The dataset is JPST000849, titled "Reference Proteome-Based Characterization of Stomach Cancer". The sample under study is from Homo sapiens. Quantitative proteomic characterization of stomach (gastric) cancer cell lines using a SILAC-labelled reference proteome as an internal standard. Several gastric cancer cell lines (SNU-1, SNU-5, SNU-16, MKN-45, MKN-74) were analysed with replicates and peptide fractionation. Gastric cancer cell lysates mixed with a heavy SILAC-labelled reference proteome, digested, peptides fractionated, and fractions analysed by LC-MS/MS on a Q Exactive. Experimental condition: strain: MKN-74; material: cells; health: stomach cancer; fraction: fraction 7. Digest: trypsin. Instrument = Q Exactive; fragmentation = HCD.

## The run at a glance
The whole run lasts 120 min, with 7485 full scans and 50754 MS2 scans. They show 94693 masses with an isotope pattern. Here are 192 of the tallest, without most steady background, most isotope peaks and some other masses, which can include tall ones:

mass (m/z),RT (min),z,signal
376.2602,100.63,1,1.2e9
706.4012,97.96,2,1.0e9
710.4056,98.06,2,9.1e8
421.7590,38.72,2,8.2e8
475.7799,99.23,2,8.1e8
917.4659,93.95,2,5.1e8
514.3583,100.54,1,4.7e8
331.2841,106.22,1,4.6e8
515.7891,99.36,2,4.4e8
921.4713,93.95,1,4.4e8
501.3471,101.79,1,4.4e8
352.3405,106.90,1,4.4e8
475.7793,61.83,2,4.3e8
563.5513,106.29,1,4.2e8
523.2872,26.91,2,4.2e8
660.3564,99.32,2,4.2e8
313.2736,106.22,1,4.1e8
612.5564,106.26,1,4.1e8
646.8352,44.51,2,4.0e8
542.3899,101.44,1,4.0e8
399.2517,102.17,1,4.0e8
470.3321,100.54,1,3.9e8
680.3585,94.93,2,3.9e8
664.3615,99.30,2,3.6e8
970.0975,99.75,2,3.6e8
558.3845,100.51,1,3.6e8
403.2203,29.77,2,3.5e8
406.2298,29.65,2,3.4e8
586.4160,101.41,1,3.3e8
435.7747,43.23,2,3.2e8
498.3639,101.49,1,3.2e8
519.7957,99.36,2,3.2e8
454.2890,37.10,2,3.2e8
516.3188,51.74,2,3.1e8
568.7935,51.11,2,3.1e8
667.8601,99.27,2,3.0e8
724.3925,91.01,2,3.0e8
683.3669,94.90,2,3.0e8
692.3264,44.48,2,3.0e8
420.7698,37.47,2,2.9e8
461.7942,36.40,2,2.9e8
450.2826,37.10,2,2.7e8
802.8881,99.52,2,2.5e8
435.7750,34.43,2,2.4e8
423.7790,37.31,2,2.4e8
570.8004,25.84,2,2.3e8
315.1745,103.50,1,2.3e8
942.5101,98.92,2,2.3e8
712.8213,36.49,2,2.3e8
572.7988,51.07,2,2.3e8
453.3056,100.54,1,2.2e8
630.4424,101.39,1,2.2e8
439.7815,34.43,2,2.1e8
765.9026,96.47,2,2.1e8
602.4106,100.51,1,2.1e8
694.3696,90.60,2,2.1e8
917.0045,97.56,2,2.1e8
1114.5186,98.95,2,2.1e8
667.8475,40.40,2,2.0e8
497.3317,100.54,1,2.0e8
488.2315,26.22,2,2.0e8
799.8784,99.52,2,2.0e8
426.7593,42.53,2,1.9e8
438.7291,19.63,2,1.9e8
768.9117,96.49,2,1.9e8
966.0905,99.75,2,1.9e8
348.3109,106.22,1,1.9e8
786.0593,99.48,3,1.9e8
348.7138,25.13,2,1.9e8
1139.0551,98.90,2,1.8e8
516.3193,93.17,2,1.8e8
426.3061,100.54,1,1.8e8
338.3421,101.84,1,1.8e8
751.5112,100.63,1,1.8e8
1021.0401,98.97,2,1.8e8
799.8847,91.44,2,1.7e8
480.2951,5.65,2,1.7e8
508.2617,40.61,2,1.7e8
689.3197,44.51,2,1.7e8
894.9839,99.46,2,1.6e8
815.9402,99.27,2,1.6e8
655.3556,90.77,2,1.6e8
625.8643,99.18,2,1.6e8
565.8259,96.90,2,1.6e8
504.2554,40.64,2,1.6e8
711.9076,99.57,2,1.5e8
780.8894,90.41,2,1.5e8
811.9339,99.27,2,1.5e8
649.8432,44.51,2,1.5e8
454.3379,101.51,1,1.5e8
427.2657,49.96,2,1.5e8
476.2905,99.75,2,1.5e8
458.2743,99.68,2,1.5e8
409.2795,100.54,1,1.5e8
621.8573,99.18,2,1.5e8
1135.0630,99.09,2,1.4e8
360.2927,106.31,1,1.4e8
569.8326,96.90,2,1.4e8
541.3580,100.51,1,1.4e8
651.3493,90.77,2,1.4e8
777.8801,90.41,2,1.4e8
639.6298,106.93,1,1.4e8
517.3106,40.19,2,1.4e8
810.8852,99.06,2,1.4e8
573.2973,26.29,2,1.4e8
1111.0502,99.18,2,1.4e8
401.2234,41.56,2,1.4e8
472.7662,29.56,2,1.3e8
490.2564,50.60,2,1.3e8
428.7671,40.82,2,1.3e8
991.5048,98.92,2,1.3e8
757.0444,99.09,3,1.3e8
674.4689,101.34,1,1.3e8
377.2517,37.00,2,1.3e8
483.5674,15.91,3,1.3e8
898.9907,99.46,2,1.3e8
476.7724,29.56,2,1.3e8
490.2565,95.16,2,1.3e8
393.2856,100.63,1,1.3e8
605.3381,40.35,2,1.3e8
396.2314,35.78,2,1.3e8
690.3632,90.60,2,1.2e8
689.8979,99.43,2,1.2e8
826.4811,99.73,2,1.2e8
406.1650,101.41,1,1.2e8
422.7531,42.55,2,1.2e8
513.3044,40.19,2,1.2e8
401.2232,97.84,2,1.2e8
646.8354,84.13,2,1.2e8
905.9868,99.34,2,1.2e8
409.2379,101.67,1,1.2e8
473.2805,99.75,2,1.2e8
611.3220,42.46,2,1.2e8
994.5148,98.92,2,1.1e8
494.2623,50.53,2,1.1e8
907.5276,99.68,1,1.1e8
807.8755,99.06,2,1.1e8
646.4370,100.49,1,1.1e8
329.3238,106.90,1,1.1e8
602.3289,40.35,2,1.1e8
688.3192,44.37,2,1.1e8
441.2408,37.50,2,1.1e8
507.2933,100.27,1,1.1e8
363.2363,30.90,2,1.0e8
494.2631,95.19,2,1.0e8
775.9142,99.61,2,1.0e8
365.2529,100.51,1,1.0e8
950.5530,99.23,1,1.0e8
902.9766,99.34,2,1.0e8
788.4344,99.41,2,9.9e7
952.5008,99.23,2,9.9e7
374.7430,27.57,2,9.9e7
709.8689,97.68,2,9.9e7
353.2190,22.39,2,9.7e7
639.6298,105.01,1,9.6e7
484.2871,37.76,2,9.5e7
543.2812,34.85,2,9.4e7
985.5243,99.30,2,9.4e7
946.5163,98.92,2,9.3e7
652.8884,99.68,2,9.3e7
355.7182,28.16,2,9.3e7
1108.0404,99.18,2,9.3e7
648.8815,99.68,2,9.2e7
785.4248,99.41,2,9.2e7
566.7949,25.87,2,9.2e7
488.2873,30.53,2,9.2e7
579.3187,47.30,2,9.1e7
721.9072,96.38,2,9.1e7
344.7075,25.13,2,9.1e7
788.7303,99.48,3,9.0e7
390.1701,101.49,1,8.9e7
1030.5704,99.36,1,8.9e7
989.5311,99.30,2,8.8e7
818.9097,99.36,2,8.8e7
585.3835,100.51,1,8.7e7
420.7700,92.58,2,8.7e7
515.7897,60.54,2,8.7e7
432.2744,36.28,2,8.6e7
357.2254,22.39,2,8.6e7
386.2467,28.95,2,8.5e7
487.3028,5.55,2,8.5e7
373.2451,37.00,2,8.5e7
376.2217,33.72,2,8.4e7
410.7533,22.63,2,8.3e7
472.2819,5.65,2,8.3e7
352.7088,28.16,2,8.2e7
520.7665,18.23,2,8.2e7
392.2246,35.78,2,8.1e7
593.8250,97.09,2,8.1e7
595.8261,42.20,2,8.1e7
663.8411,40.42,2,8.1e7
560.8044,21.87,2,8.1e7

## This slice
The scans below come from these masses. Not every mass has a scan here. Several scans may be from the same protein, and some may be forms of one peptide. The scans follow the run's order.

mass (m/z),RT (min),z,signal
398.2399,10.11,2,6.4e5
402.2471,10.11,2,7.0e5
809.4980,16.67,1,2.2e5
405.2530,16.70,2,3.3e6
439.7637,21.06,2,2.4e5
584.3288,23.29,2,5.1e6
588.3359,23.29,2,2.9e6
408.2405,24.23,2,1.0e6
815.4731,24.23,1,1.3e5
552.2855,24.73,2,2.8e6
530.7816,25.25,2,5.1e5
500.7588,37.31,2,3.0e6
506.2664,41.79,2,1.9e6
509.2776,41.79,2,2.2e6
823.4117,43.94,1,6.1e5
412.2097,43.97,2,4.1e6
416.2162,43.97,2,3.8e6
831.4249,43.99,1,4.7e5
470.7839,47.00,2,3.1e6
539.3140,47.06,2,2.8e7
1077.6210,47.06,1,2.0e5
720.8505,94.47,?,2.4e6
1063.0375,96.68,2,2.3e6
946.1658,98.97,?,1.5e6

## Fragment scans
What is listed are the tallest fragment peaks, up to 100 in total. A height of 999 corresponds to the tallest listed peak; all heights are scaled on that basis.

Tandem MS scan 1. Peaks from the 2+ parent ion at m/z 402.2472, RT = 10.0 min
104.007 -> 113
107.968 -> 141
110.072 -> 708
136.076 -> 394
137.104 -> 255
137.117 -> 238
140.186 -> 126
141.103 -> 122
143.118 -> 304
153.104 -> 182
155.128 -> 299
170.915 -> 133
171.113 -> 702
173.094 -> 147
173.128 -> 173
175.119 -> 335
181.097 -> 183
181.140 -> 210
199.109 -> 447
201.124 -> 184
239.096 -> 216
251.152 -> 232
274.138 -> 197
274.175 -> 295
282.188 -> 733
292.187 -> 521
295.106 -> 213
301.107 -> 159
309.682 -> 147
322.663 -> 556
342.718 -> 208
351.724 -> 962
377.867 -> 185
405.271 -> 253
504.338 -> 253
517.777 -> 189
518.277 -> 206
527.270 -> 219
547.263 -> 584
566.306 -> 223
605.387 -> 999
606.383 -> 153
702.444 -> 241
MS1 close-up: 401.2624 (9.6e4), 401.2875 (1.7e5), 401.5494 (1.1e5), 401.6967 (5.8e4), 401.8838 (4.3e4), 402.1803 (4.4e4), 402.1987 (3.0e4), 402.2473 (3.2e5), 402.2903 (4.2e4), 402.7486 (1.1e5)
Marked peaks: y1 (155.128), y2 (292.187), y3 (405.271), y4 (504.338), y5 (605.387), y6 (702.444), y6 2+ (351.724), b2 (199.109), y1-H2O (137.117), y2-H2O (274.175), y6-H2O 2+ (342.718), b2-H2O (181.097), a2 (171.113), int(TV-CO) (173.128), int(TV) (201.124), int(IH) (251.152), imm H (110.072)
Proposed peptide: TPTVIHK(+8) (99%)

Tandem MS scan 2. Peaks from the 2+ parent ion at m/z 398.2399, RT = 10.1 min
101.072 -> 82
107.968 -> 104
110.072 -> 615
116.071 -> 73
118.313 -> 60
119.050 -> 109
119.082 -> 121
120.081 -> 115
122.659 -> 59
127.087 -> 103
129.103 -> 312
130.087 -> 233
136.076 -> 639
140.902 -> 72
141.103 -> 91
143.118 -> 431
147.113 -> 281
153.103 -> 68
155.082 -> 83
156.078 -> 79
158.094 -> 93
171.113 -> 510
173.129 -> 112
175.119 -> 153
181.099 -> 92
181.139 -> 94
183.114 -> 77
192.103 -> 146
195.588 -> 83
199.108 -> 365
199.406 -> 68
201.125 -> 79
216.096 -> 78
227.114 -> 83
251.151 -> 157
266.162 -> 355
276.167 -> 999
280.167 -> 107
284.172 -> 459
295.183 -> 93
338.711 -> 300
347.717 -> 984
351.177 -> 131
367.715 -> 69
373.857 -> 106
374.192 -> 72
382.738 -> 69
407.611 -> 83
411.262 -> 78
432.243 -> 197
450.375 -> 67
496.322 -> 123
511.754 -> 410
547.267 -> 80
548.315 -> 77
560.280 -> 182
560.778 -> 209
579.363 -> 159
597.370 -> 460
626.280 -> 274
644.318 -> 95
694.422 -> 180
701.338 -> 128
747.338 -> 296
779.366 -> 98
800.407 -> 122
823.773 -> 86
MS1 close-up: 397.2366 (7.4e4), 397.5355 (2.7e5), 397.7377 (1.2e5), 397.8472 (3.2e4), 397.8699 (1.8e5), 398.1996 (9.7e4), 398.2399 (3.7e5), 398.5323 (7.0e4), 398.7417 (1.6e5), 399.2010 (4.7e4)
Compared with scan 1, the neutral mass is about 8.01 Da lighter. Recurring here: that scan's b2. Shifted by that mass: that scan's y1 to 147.113, y2 to 284.172, y4 to 496.322, y5 to 597.370, y6 to 694.422.
Marked peaks: y1 (147.113), y2 (284.172), y4 (496.322), y5 (597.370), y6 (694.422), y6 2+ (347.717), b2 (199.108), y1-H2O (129.103), y1-NH3 (130.087), y2-H2O (266.162), y5-H2O (579.363), y6-H2O 2+ (338.711), b2-H2O (181.099), a2 (171.113), int(PTVI) (411.262), int(PTVIH) (548.315), imm H (110.072)
Proposed peptide: TPTVIHK (95%)

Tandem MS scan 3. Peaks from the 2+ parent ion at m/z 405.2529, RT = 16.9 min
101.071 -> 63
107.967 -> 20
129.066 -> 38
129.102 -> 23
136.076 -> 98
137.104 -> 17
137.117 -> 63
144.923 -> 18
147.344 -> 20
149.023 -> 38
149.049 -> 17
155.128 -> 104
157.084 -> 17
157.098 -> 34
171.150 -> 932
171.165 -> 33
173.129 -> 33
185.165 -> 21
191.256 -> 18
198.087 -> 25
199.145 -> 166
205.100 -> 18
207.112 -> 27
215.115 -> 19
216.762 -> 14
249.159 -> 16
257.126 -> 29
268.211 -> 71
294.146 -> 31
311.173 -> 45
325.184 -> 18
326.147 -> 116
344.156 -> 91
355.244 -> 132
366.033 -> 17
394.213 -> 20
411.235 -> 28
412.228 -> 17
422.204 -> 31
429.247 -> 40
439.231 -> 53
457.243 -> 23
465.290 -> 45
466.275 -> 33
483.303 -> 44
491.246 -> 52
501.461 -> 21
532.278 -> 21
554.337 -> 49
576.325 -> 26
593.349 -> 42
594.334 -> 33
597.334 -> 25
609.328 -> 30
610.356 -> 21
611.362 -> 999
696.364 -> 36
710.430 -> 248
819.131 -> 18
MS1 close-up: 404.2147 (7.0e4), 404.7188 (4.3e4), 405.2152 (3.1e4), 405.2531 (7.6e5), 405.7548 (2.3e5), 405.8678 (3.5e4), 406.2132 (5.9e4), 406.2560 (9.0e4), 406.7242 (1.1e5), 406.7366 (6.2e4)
Marked peaks: y1 (155.128), y2 (268.211), y3 (355.244), y4 (483.303), y5 (554.337), y6 (611.362), y7 (710.430), b2 (199.145), y1-H2O (137.117), y4-H2O (465.290), y4-NH3 (466.275), y6-H2O (593.349), y6-NH3 (594.334), a2 (171.150), int(GA) (129.066), int(VG-CO) (129.102), int(VG) (157.098), int(GAQ) (257.126), int(GAQS) (344.156), imm Q (101.071)
Proposed peptide: VVGAQSLK(+8) (99%)

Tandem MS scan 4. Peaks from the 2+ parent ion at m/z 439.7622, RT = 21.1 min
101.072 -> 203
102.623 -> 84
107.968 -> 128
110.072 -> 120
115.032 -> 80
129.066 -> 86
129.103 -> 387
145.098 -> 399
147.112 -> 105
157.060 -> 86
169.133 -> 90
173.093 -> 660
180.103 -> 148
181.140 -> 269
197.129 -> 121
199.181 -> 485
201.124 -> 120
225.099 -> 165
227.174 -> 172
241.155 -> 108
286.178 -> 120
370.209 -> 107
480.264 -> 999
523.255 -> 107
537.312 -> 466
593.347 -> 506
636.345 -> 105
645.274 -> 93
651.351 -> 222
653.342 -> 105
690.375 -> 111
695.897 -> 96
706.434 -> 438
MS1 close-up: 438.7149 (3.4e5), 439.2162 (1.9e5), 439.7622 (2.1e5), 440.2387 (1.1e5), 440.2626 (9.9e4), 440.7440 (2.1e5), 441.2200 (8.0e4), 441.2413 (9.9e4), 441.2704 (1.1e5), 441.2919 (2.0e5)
Marked peaks: y1 (181.140), y5 (480.264), y6 (593.347), y7 (706.434), b2 (173.093), b3 (286.178), a2 (145.098), imm Q (101.072)
Proposed peptide: TALLGGGQR(+6) (99%)

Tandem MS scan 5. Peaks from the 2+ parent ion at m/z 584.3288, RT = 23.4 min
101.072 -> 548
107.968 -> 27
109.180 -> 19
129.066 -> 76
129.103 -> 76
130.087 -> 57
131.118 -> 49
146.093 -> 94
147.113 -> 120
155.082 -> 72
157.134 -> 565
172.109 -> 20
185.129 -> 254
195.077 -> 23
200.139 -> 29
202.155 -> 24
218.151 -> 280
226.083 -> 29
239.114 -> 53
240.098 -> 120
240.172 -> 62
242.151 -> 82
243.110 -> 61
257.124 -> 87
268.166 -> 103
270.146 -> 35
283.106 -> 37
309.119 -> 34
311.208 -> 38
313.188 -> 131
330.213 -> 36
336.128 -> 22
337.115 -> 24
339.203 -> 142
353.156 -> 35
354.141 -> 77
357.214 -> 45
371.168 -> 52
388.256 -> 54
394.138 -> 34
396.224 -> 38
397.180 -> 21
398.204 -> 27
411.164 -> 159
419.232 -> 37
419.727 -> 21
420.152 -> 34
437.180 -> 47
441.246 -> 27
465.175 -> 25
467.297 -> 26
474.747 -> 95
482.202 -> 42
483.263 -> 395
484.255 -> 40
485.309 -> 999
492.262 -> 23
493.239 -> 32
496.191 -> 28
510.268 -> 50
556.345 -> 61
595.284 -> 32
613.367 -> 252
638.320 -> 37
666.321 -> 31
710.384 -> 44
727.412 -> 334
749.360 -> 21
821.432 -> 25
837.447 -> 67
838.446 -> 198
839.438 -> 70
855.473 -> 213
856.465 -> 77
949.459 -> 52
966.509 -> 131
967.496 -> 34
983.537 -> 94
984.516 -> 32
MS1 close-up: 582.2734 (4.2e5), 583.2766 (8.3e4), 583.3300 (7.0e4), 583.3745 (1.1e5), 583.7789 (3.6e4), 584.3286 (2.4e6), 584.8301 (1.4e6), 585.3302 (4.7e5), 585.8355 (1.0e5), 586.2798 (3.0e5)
Marked peaks: y1 (147.113), y2 (218.151), y4 (388.256), y5 (485.309), y6 (556.345), y7 (613.367), y8 (727.412), y9 (855.473), y10 (983.537), b2 (185.129), b3 (313.188), b4 (441.246), y1-H2O (129.103), y1-NH3 (130.087), y2-H2O (200.139), y8-NH3 (710.384), y9-NH3 (838.446), y9-NH3 2+ (419.727), y10-NH3 (966.509), b6-NH3 (595.284), b7-NH3 (666.321), a2 (157.134), int(GA) (129.066), int(PG) (155.082), int(LQ) (242.151), int(QN) (243.110), int(QQ) (257.124), int(PGI) (268.166), int(APGI) (339.203), int(QQN) (371.168), int(LQQN) (484.255), imm Q (101.072)
Proposed peptide: ALQQNGAPGIAK (99%)

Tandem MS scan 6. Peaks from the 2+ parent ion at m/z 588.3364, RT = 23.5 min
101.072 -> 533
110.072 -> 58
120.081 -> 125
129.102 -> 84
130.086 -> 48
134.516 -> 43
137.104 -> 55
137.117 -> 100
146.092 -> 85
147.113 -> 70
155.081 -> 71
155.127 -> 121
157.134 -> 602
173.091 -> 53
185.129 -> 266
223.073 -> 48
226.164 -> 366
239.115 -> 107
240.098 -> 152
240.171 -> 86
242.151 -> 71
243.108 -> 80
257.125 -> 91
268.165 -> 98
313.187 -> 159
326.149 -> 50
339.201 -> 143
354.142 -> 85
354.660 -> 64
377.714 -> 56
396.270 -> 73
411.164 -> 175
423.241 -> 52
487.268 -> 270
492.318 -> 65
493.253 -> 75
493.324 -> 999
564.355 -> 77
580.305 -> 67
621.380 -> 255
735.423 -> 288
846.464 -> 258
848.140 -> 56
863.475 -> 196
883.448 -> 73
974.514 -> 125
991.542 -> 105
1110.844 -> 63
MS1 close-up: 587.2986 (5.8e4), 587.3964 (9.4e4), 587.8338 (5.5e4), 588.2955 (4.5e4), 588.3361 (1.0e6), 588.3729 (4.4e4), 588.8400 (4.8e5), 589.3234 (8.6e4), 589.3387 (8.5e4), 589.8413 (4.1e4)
Against scan 5, the neutral mass is about 8.02 Da heavier. Recurring here: that scan's b2 and b3. Shifted by that mass: scan 5's y1 to 155.127, y2 to 226.164, y4 to 396.270, y5 to 493.324, y6 to 564.355.
Marked peaks: y1 (155.127), y2 (226.164), y4 (396.270), y5 (493.324), y6 (564.355), y7 (621.380), y8 (735.423), y9 (863.475), y10 (991.542), b2 (185.129), b3 (313.187), y1-H2O (137.117), y9-NH3 (846.464), y10-NH3 (974.514), a2 (157.134), int(PG) (155.081), int(LQ) (242.151), int(QN) (243.108), int(QQ) (257.125), int(PGI) (268.165), int(APGI) (339.201), imm Q (101.072)
Proposed peptide: ALQQNGAPGIAK(+8) (99%)

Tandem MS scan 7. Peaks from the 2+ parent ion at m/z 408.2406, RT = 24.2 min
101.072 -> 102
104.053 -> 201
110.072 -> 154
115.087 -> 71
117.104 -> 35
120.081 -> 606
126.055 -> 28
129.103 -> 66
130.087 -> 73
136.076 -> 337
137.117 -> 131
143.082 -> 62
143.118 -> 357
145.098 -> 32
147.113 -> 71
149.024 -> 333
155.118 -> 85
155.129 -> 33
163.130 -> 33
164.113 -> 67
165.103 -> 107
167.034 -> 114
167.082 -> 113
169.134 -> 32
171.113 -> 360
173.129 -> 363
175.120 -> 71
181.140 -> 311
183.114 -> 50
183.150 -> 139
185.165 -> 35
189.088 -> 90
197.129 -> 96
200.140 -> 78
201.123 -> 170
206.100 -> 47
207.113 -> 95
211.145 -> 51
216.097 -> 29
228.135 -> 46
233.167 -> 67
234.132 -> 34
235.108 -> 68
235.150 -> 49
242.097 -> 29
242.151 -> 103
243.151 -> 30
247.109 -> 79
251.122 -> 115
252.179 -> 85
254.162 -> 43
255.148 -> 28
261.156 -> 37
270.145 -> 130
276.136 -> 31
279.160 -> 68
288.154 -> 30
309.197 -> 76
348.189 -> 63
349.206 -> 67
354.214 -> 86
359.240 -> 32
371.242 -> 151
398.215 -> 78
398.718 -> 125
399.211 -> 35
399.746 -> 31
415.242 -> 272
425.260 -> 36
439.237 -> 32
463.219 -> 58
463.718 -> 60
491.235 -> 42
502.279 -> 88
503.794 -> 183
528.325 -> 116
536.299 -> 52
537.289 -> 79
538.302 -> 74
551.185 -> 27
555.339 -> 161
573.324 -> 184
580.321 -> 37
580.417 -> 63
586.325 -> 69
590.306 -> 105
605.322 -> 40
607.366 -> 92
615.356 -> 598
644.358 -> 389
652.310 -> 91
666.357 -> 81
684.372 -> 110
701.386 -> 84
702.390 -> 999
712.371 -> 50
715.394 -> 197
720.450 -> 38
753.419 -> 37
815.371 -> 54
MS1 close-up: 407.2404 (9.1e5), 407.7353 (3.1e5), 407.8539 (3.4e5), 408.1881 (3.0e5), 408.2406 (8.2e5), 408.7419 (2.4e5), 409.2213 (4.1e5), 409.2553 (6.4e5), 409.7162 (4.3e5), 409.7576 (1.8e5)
Marked peaks: y1 (181.140), y2 (252.179), y3 (415.242), y4 (528.325), y5 (615.356), y6 (702.390), b2 (201.123), b3 (288.154), y1-H2O (163.130), y1-NH3 (164.113), y2-NH3 (235.150), y3-NH3 (398.215), y6-H2O (684.372), b2-H2O (183.114), b3-H2O (270.145), a2 (173.129), imm Y (136.076)
Proposed peptide: ISSIYAR(+6) (99%)

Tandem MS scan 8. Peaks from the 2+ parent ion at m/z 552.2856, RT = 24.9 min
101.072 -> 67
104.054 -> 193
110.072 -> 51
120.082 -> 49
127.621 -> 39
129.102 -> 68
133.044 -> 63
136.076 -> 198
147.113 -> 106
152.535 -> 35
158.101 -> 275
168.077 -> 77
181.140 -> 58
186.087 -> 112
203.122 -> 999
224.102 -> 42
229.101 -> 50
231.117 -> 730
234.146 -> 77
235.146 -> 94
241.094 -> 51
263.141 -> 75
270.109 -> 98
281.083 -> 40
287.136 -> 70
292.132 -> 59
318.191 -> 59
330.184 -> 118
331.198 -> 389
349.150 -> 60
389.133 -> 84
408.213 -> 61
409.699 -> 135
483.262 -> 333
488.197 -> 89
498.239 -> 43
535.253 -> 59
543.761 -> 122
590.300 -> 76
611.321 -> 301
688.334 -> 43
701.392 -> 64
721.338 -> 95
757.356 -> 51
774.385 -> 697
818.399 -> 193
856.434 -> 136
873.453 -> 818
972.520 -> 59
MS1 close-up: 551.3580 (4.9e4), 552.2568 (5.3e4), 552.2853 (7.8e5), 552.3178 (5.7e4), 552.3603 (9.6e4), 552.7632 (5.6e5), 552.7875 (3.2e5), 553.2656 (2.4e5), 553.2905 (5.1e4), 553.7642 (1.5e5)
Marked peaks: y1 (181.140), y5 (483.262), y6 (611.321), y7 (774.385), y8 (873.453), y9 (972.520), b2 (231.117), b3 (330.184), y7-NH3 (757.356), y8-NH3 (856.434), a2 (203.122), int(QG) (186.087), int(VY-CO) (235.146), int(VY) (263.141), int(YQG) (349.150), imm Q (101.072), imm M (104.054), imm Y (136.076)
Proposed peptide: MVVYQGGTSR(+6) (99%)

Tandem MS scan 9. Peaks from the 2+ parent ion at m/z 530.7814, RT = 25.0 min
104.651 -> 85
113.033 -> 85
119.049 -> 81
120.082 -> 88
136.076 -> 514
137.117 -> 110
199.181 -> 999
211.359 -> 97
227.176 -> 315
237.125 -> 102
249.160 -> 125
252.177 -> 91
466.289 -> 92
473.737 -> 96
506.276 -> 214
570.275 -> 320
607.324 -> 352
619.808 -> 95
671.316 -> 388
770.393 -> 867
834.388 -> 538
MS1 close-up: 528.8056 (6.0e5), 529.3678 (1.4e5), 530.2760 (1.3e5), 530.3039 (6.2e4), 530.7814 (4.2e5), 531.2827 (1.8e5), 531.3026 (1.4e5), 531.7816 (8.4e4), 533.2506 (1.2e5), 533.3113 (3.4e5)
Marked peaks: y2 (252.177), y5 (570.275), y7 (834.388), b2 (227.176), y5-CH4SO (506.276), y6-CH4SO (607.324), y7-CH4SO (770.393), a2 (199.181), imm Y (136.076)
Proposed peptide: LIYTGNM(ox)AR(+6) (99%)

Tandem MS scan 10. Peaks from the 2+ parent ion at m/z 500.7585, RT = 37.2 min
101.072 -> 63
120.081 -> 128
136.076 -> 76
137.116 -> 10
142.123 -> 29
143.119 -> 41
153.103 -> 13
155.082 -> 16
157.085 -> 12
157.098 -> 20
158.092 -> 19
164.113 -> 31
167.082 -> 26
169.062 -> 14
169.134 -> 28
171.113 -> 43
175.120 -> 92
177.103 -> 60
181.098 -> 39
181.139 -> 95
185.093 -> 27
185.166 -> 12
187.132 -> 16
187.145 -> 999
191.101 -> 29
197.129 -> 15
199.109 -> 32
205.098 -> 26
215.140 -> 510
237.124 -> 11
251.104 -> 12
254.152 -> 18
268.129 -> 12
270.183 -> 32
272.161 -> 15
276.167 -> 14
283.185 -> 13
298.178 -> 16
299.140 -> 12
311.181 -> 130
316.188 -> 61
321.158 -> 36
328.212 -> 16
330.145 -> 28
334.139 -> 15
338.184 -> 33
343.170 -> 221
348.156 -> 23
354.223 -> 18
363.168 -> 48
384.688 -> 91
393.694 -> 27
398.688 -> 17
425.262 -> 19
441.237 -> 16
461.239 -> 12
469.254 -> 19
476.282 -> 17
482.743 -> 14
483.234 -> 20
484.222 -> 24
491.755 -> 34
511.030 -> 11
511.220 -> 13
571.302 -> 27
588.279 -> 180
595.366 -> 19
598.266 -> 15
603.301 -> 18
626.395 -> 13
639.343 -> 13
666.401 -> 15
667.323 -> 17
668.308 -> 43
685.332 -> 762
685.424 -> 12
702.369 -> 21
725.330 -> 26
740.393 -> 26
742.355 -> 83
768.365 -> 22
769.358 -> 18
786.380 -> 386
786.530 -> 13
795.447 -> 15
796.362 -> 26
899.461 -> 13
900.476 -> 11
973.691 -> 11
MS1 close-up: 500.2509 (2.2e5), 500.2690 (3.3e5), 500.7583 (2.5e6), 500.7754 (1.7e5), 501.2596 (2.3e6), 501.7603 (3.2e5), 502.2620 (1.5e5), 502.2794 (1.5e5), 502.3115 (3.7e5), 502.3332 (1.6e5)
Marked peaks: y1 (175.120), y2 (338.184), y4 (588.279), y5 (685.332), y5 2+ (343.170), y6 (786.380), y6 2+ (393.694), y7 (899.461), b2 (215.140), b3 (316.188), y1-NH3 (158.092), y2-NH3 (321.158), y3-H2O (483.234), y3-NH3 (484.222), y5-H2O (667.323), y5-NH3 (668.308), y6-H2O (768.365), y6-NH3 (769.358), y6-H2O 2+ (384.688), b2-H2O (197.129), b3-H2O (298.178), a2 (187.145), precursor-H2O 2+ (491.755), int(PS-CO) (157.098), int(PS-H2O) (167.082), int(TP-CO) (171.113), int(TP-H2O) (181.098), int(PS) (185.093), int(TP) (199.109), int(SY) (251.104), int(PSY-H2O) (330.145), int(PSY) (348.156), int(PSYY) (511.220), imm Y (136.076)
Proposed peptide: TLTPSYYR (99%)

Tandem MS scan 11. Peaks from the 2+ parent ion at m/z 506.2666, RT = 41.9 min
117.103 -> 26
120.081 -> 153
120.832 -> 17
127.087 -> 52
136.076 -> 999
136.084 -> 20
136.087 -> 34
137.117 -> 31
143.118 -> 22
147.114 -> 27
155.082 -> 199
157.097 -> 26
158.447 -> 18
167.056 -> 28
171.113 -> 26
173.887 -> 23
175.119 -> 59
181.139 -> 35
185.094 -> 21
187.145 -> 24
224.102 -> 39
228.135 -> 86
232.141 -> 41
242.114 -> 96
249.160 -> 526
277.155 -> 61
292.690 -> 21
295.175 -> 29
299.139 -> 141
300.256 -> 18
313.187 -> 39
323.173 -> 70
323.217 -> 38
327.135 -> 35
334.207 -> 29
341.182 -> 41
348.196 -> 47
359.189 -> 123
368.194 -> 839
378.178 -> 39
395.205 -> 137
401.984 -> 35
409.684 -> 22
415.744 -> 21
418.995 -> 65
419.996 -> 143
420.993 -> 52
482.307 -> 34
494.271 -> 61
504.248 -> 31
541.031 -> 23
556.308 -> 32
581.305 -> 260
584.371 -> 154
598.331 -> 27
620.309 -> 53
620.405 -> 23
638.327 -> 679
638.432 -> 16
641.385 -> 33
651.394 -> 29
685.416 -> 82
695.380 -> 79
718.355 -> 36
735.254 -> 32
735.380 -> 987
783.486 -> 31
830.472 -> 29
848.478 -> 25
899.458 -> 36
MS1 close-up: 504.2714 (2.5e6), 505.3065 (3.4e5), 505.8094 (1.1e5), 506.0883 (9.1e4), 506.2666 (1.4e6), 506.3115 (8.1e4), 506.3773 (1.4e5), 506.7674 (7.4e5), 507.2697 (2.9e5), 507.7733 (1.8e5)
Marked peaks: y1 (175.119), y2 (232.141), y3 (395.205), y4 (494.271), y5 (581.305), y6 (638.327), y7 (735.380), y7 2+ (368.194), b2 (277.155), y3-NH3 (378.178), y7-NH3 (718.355), y7-H2O 2+ (359.189), a2 (249.160), int(PG-CO) (127.087), int(PG) (155.082), int(PGS-H2O) (224.102), int(PGS) (242.114), int(PGSV) (341.182), int(PGSVY) (504.248), imm Y (136.076)
Proposed peptide: LYPGSVYGR (99%)

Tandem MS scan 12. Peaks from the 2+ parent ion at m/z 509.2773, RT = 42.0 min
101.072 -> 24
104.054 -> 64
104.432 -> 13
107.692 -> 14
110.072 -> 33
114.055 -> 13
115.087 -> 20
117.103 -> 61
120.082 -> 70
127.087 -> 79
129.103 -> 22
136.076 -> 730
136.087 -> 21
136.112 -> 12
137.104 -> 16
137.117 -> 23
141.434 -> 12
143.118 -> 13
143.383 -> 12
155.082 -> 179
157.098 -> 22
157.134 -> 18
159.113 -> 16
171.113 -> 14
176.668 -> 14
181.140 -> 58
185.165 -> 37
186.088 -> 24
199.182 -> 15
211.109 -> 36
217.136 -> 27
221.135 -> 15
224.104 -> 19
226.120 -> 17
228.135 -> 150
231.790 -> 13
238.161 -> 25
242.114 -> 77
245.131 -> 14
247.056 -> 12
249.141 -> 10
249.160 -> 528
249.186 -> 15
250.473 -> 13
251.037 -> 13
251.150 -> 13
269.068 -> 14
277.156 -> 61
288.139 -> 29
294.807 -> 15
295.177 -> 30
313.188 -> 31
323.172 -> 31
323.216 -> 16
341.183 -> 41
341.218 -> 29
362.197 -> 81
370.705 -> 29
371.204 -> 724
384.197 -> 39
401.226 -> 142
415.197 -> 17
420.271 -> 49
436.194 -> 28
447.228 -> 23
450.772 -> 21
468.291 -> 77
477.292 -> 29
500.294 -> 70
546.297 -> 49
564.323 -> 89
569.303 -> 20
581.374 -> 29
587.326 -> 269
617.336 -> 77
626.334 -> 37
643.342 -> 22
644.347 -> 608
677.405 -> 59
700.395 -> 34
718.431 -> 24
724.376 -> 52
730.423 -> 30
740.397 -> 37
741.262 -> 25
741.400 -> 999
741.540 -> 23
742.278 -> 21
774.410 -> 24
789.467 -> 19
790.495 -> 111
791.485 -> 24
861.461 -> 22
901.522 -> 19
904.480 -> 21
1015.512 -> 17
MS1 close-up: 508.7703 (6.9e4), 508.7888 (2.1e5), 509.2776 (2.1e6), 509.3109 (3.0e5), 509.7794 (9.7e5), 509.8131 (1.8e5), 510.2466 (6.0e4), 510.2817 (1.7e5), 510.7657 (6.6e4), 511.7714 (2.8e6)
Against scan 11, the neutral mass is about 6.02 Da heavier. Recurring here: that scan's b2. Shifted by that mass: scan 11's y1 to 181.140, y2 to 238.161, y3 to 401.226, y4 to 500.294, y5 to 587.326.
Marked peaks: y1 (181.140), y2 (238.161), y3 (401.226), y4 (500.294), y5 (587.326), y6 (644.347), y7 (741.400), y7 2+ (371.204), b2 (277.156), b6 (617.336), y2-NH3 (221.135), y3-NH3 (384.197), y6-H2O (626.334), y7-NH3 (724.376), y7-H2O 2+ (362.197), a2 (249.160), int(PG-CO) (127.087), int(PG) (155.082), int(PGS-H2O) (224.104), int(PGS) (242.114), int(PGSV) (341.183), imm Y (136.076)
Proposed peptide: LYPGSVYGR(+6) (99%)

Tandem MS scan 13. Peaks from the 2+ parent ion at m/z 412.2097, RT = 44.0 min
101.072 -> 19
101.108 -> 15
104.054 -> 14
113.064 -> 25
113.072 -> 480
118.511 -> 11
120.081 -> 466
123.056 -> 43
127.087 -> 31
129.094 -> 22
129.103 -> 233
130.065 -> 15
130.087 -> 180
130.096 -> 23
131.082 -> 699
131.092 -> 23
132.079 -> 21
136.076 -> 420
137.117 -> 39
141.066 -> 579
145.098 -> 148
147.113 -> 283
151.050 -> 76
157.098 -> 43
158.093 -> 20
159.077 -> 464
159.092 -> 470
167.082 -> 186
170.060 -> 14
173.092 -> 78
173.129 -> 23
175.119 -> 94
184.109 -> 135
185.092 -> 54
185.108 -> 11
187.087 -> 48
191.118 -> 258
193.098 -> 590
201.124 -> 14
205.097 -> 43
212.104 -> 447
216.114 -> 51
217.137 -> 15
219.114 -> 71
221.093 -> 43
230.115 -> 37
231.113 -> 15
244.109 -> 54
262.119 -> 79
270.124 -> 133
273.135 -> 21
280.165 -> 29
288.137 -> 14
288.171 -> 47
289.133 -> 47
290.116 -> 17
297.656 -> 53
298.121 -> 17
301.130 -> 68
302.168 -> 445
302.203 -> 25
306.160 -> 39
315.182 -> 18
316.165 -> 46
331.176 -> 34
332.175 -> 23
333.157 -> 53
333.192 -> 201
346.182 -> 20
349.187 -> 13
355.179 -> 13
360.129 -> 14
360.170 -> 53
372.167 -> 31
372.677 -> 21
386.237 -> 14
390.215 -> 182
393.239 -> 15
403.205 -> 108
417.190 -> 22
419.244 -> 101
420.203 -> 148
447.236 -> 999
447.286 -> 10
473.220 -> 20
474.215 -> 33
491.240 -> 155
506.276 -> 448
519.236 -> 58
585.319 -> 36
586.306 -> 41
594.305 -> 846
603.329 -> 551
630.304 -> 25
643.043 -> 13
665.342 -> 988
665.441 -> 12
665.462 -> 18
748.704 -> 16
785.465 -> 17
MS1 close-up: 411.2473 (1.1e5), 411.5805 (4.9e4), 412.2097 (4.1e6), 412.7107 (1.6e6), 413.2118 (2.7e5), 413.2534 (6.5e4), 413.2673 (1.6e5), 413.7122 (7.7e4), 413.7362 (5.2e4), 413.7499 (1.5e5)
Marked peaks: y1 (147.113), y2 (333.192), y3 (390.215), y4 (447.236), y5 (594.305), y5 2+ (297.656), y6 (665.342), b2 (159.077), b3 (230.115), y1-H2O (129.103), y1-NH3 (130.087), y2-H2O (315.182), y2-NH3 (316.165), b2-H2O (141.066), b3-H2O (212.104), b6-H2O (473.220), a2 (131.082), precursor-H2O 2+ (403.205), int(TA-CO) (145.098), int(TA) (173.092), int(AF-CO) (191.118), int(FG) (205.097), int(GW-CO) (216.114), int(AF) (219.114), int(GW) (244.109), int(FGG) (262.119), int(GGW) (301.130), int(AFGG) (333.157), imm K (101.108), imm F (120.081), imm W (159.092), y1-NH3 M+1 (131.092)
Proposed peptide: GTAFGGWK (99%)

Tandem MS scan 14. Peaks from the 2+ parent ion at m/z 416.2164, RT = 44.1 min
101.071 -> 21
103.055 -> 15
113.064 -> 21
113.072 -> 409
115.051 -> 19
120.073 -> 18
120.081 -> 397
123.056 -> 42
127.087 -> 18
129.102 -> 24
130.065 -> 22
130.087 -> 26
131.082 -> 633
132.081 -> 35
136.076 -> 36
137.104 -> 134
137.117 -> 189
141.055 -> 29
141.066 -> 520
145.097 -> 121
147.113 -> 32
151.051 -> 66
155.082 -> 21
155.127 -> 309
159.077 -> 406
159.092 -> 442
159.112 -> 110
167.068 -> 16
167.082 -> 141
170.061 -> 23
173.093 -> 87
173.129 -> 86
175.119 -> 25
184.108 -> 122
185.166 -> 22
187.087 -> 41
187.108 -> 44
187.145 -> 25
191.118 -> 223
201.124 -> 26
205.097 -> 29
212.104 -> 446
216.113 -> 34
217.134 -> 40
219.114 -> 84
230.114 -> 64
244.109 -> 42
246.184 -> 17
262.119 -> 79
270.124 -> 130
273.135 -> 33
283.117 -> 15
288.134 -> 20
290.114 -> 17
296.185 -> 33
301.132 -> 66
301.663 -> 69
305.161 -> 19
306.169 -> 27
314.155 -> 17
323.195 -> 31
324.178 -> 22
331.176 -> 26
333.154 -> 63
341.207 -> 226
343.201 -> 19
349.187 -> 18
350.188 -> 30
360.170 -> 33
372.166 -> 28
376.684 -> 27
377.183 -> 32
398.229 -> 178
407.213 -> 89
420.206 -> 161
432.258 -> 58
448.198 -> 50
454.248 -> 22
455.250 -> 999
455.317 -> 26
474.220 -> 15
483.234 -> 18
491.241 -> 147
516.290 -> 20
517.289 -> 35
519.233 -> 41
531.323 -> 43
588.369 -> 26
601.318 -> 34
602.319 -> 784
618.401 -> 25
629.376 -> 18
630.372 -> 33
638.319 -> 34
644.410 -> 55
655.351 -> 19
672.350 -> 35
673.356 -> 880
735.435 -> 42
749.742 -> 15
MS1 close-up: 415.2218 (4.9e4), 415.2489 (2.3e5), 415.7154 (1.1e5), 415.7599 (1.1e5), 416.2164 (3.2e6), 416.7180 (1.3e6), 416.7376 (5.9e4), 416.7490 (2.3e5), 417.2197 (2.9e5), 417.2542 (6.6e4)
Compared with scan 13, this peptide measures about 8.01 Da heavier. Shared peaks include scan 13's b2 and b3. Shifted by that mass: that scan's y1 to 155.127, y2 to 341.207, y3 to 398.229, y4 to 455.250, y5 to 602.319.
Marked peaks: y1 (155.127), y2 (341.207), y3 (398.229), y4 (455.250), y5 (602.319), y5 2+ (301.663), y6 (673.356), b2 (159.077), b3 (230.114), b4 (377.183), y1-H2O (137.117), y2-H2O (323.195), y2-NH3 (324.178), b2-H2O (141.066), b3-H2O (212.104), a2 (131.082), a4 (349.187), precursor-H2O 2+ (407.213), int(GG) (115.051), int(TA-CO) (145.097), int(TA-H2O) (155.082), int(TA) (173.093), int(AF-CO) (191.118), int(FG) (205.097), int(GW-CO) (216.113), int(AF) (219.114), int(GW) (244.109), int(FGG) (262.119), int(GGW) (301.132), int(AFGG) (333.154), int(FGGW) (448.198), imm F (120.081), imm W (159.092)
Proposed peptide: GTAFGGWK(+8) (99%)

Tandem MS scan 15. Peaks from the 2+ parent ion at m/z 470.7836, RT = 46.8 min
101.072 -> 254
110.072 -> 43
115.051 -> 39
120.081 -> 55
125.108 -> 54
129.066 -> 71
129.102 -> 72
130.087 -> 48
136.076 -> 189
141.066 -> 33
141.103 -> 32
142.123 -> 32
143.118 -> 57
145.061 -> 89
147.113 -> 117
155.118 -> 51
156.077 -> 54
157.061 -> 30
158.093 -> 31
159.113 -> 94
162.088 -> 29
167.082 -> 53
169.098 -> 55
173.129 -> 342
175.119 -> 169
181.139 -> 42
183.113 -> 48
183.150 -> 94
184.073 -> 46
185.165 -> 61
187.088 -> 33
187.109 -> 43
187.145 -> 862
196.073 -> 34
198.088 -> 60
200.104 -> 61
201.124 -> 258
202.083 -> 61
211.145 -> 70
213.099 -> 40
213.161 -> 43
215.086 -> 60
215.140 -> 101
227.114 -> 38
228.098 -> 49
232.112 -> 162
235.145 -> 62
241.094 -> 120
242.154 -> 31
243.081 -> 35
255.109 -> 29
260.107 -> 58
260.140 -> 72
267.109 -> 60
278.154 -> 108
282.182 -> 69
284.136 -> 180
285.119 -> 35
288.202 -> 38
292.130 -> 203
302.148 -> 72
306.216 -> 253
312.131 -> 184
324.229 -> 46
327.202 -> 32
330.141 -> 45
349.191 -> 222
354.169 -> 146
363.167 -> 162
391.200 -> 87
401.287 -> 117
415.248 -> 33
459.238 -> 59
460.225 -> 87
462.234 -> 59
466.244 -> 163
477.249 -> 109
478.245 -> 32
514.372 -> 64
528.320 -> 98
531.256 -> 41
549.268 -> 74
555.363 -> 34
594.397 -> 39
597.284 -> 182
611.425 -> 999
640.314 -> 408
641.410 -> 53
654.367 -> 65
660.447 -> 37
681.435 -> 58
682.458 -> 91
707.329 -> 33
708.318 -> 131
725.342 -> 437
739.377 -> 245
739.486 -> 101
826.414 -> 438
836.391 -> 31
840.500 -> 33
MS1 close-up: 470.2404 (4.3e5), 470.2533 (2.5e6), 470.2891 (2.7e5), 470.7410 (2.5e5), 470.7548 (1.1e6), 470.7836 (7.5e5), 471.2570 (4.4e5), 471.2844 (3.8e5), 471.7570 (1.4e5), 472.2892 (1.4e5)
Marked peaks: y1 (175.119), y2 (288.202), y3 (401.287), y4 (514.372), y5 (611.425), y5 2+ (306.216), y6 (682.458), y7 (739.486), b2 (115.051), b3 (202.083), b5 (330.141), y1-NH3 (158.093), y5-NH3 (594.397), b3-H2O (184.073), b4-H2O (241.094), b5-H2O (312.131), a5 (302.148), int(API) (282.182), int(PIL) (324.229)
Proposed peptide: GGSGAPILLR (99%)
Likely also present: LSVYQAMK/2 at m/z 470.25, with y1 (147.113), b2 (201.124), y2 (278.154), y3 (349.191), y4 (477.249), y5 (640.314), y6 (739.377), y7 (826.414)

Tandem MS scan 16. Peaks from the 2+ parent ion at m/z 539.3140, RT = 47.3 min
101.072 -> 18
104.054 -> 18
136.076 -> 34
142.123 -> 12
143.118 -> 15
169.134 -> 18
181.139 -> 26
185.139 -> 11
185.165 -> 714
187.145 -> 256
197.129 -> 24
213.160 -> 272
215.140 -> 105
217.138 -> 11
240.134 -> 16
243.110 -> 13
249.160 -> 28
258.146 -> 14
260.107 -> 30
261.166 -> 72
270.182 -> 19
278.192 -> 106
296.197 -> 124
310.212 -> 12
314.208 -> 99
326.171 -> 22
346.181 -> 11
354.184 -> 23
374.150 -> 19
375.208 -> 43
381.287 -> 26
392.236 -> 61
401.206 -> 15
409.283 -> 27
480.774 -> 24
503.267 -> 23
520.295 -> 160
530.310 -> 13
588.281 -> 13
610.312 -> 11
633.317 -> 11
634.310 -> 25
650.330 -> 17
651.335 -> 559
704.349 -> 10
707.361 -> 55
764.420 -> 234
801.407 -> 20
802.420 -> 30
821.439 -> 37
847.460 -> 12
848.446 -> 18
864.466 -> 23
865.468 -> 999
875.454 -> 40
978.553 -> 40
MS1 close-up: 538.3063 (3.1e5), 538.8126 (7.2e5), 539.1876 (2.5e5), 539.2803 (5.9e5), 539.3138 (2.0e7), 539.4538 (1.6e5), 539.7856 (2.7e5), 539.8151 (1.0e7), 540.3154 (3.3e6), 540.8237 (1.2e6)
Marked peaks: y1 (181.139), y2 (278.192), y3 (392.236), y4 (520.295), y5 (651.335), y5 2+ (326.171), y6 (764.420), y7 (865.468), y8 (978.553), b2 (213.160), b3 (314.208), y2-NH3 (261.166), y3-NH3 (375.208), y4-NH3 (503.267), y5-NH3 (634.310), y7-H2O (847.460), y7-NH3 (848.446), y8-H2O 2+ (480.774), b3-H2O (296.197), b4-H2O (409.283), a2 (185.165), precursor-H2O 2+ (530.310), int(IT-CO) (187.145), int(IT-H2O) (197.129), int(IT) (215.140), int(QN) (243.110), int(MQ) (260.107), int(TIM) (346.181), int(MQN) (374.150), imm Q (101.072), imm M (104.054)
Proposed peptide: VITIMQNPR(+6) (99%)

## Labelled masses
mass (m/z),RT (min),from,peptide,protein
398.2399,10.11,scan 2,TPTVIHK,GTPBP4
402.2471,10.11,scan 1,TPTVIHK(+8),GTPBP4
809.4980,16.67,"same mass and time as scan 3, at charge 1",VVGAQSLK(+8),PGD
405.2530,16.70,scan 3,VVGAQSLK(+8),PGD
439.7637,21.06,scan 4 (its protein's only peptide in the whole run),TALLGGGQR(+6),PCCB (rests on one peptide)
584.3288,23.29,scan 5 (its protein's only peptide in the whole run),ALQQNGAPGIAK,ELOVL1 (rests on one peptide)
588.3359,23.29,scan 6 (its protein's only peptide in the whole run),ALQQNGAPGIAK(+8),ELOVL1 (rests on one peptide)
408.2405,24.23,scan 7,ISSIYAR(+6),SMC1A
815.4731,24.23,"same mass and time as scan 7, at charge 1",ISSIYAR(+6),SMC1A
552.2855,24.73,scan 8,MVVYQGGTSR(+6),VIL1
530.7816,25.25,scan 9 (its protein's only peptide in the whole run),LIYTGNM(ox)AR(+6),TMEM70 (rests on one peptide)
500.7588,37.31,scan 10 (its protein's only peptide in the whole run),TLTPSYYR,RAB18 (rests on one peptide)
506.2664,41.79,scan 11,LYPGSVYGR,SMC1A
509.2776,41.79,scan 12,LYPGSVYGR(+6),SMC1A
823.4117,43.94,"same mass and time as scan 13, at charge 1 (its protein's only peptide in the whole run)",GTAFGGWK,ADH5 (rests on one peptide)
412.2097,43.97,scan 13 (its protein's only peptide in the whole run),GTAFGGWK,ADH5 (rests on one peptide)
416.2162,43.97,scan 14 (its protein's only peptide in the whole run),GTAFGGWK(+8),ADH5 (rests on one peptide)
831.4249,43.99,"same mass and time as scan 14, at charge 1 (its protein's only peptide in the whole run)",GTAFGGWK(+8),ADH5 (rests on one peptide)
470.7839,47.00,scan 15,GGSGAPILLR,ETHE1
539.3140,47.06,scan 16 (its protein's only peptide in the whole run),VITIMQNPR(+6),RPS18 (rests on one peptide)
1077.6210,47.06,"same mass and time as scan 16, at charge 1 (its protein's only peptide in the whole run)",VITIMQNPR(+6),RPS18 (rests on one peptide)
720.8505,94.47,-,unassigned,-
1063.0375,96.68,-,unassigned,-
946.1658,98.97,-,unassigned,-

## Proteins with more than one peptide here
- Scans 7, 11 and 12: 2 peptides of Structural maintenance of chromosomes protein 1A (SMC1A, Q14683). These scans cover residues 510-518 and 969-975 of its 1233 residues.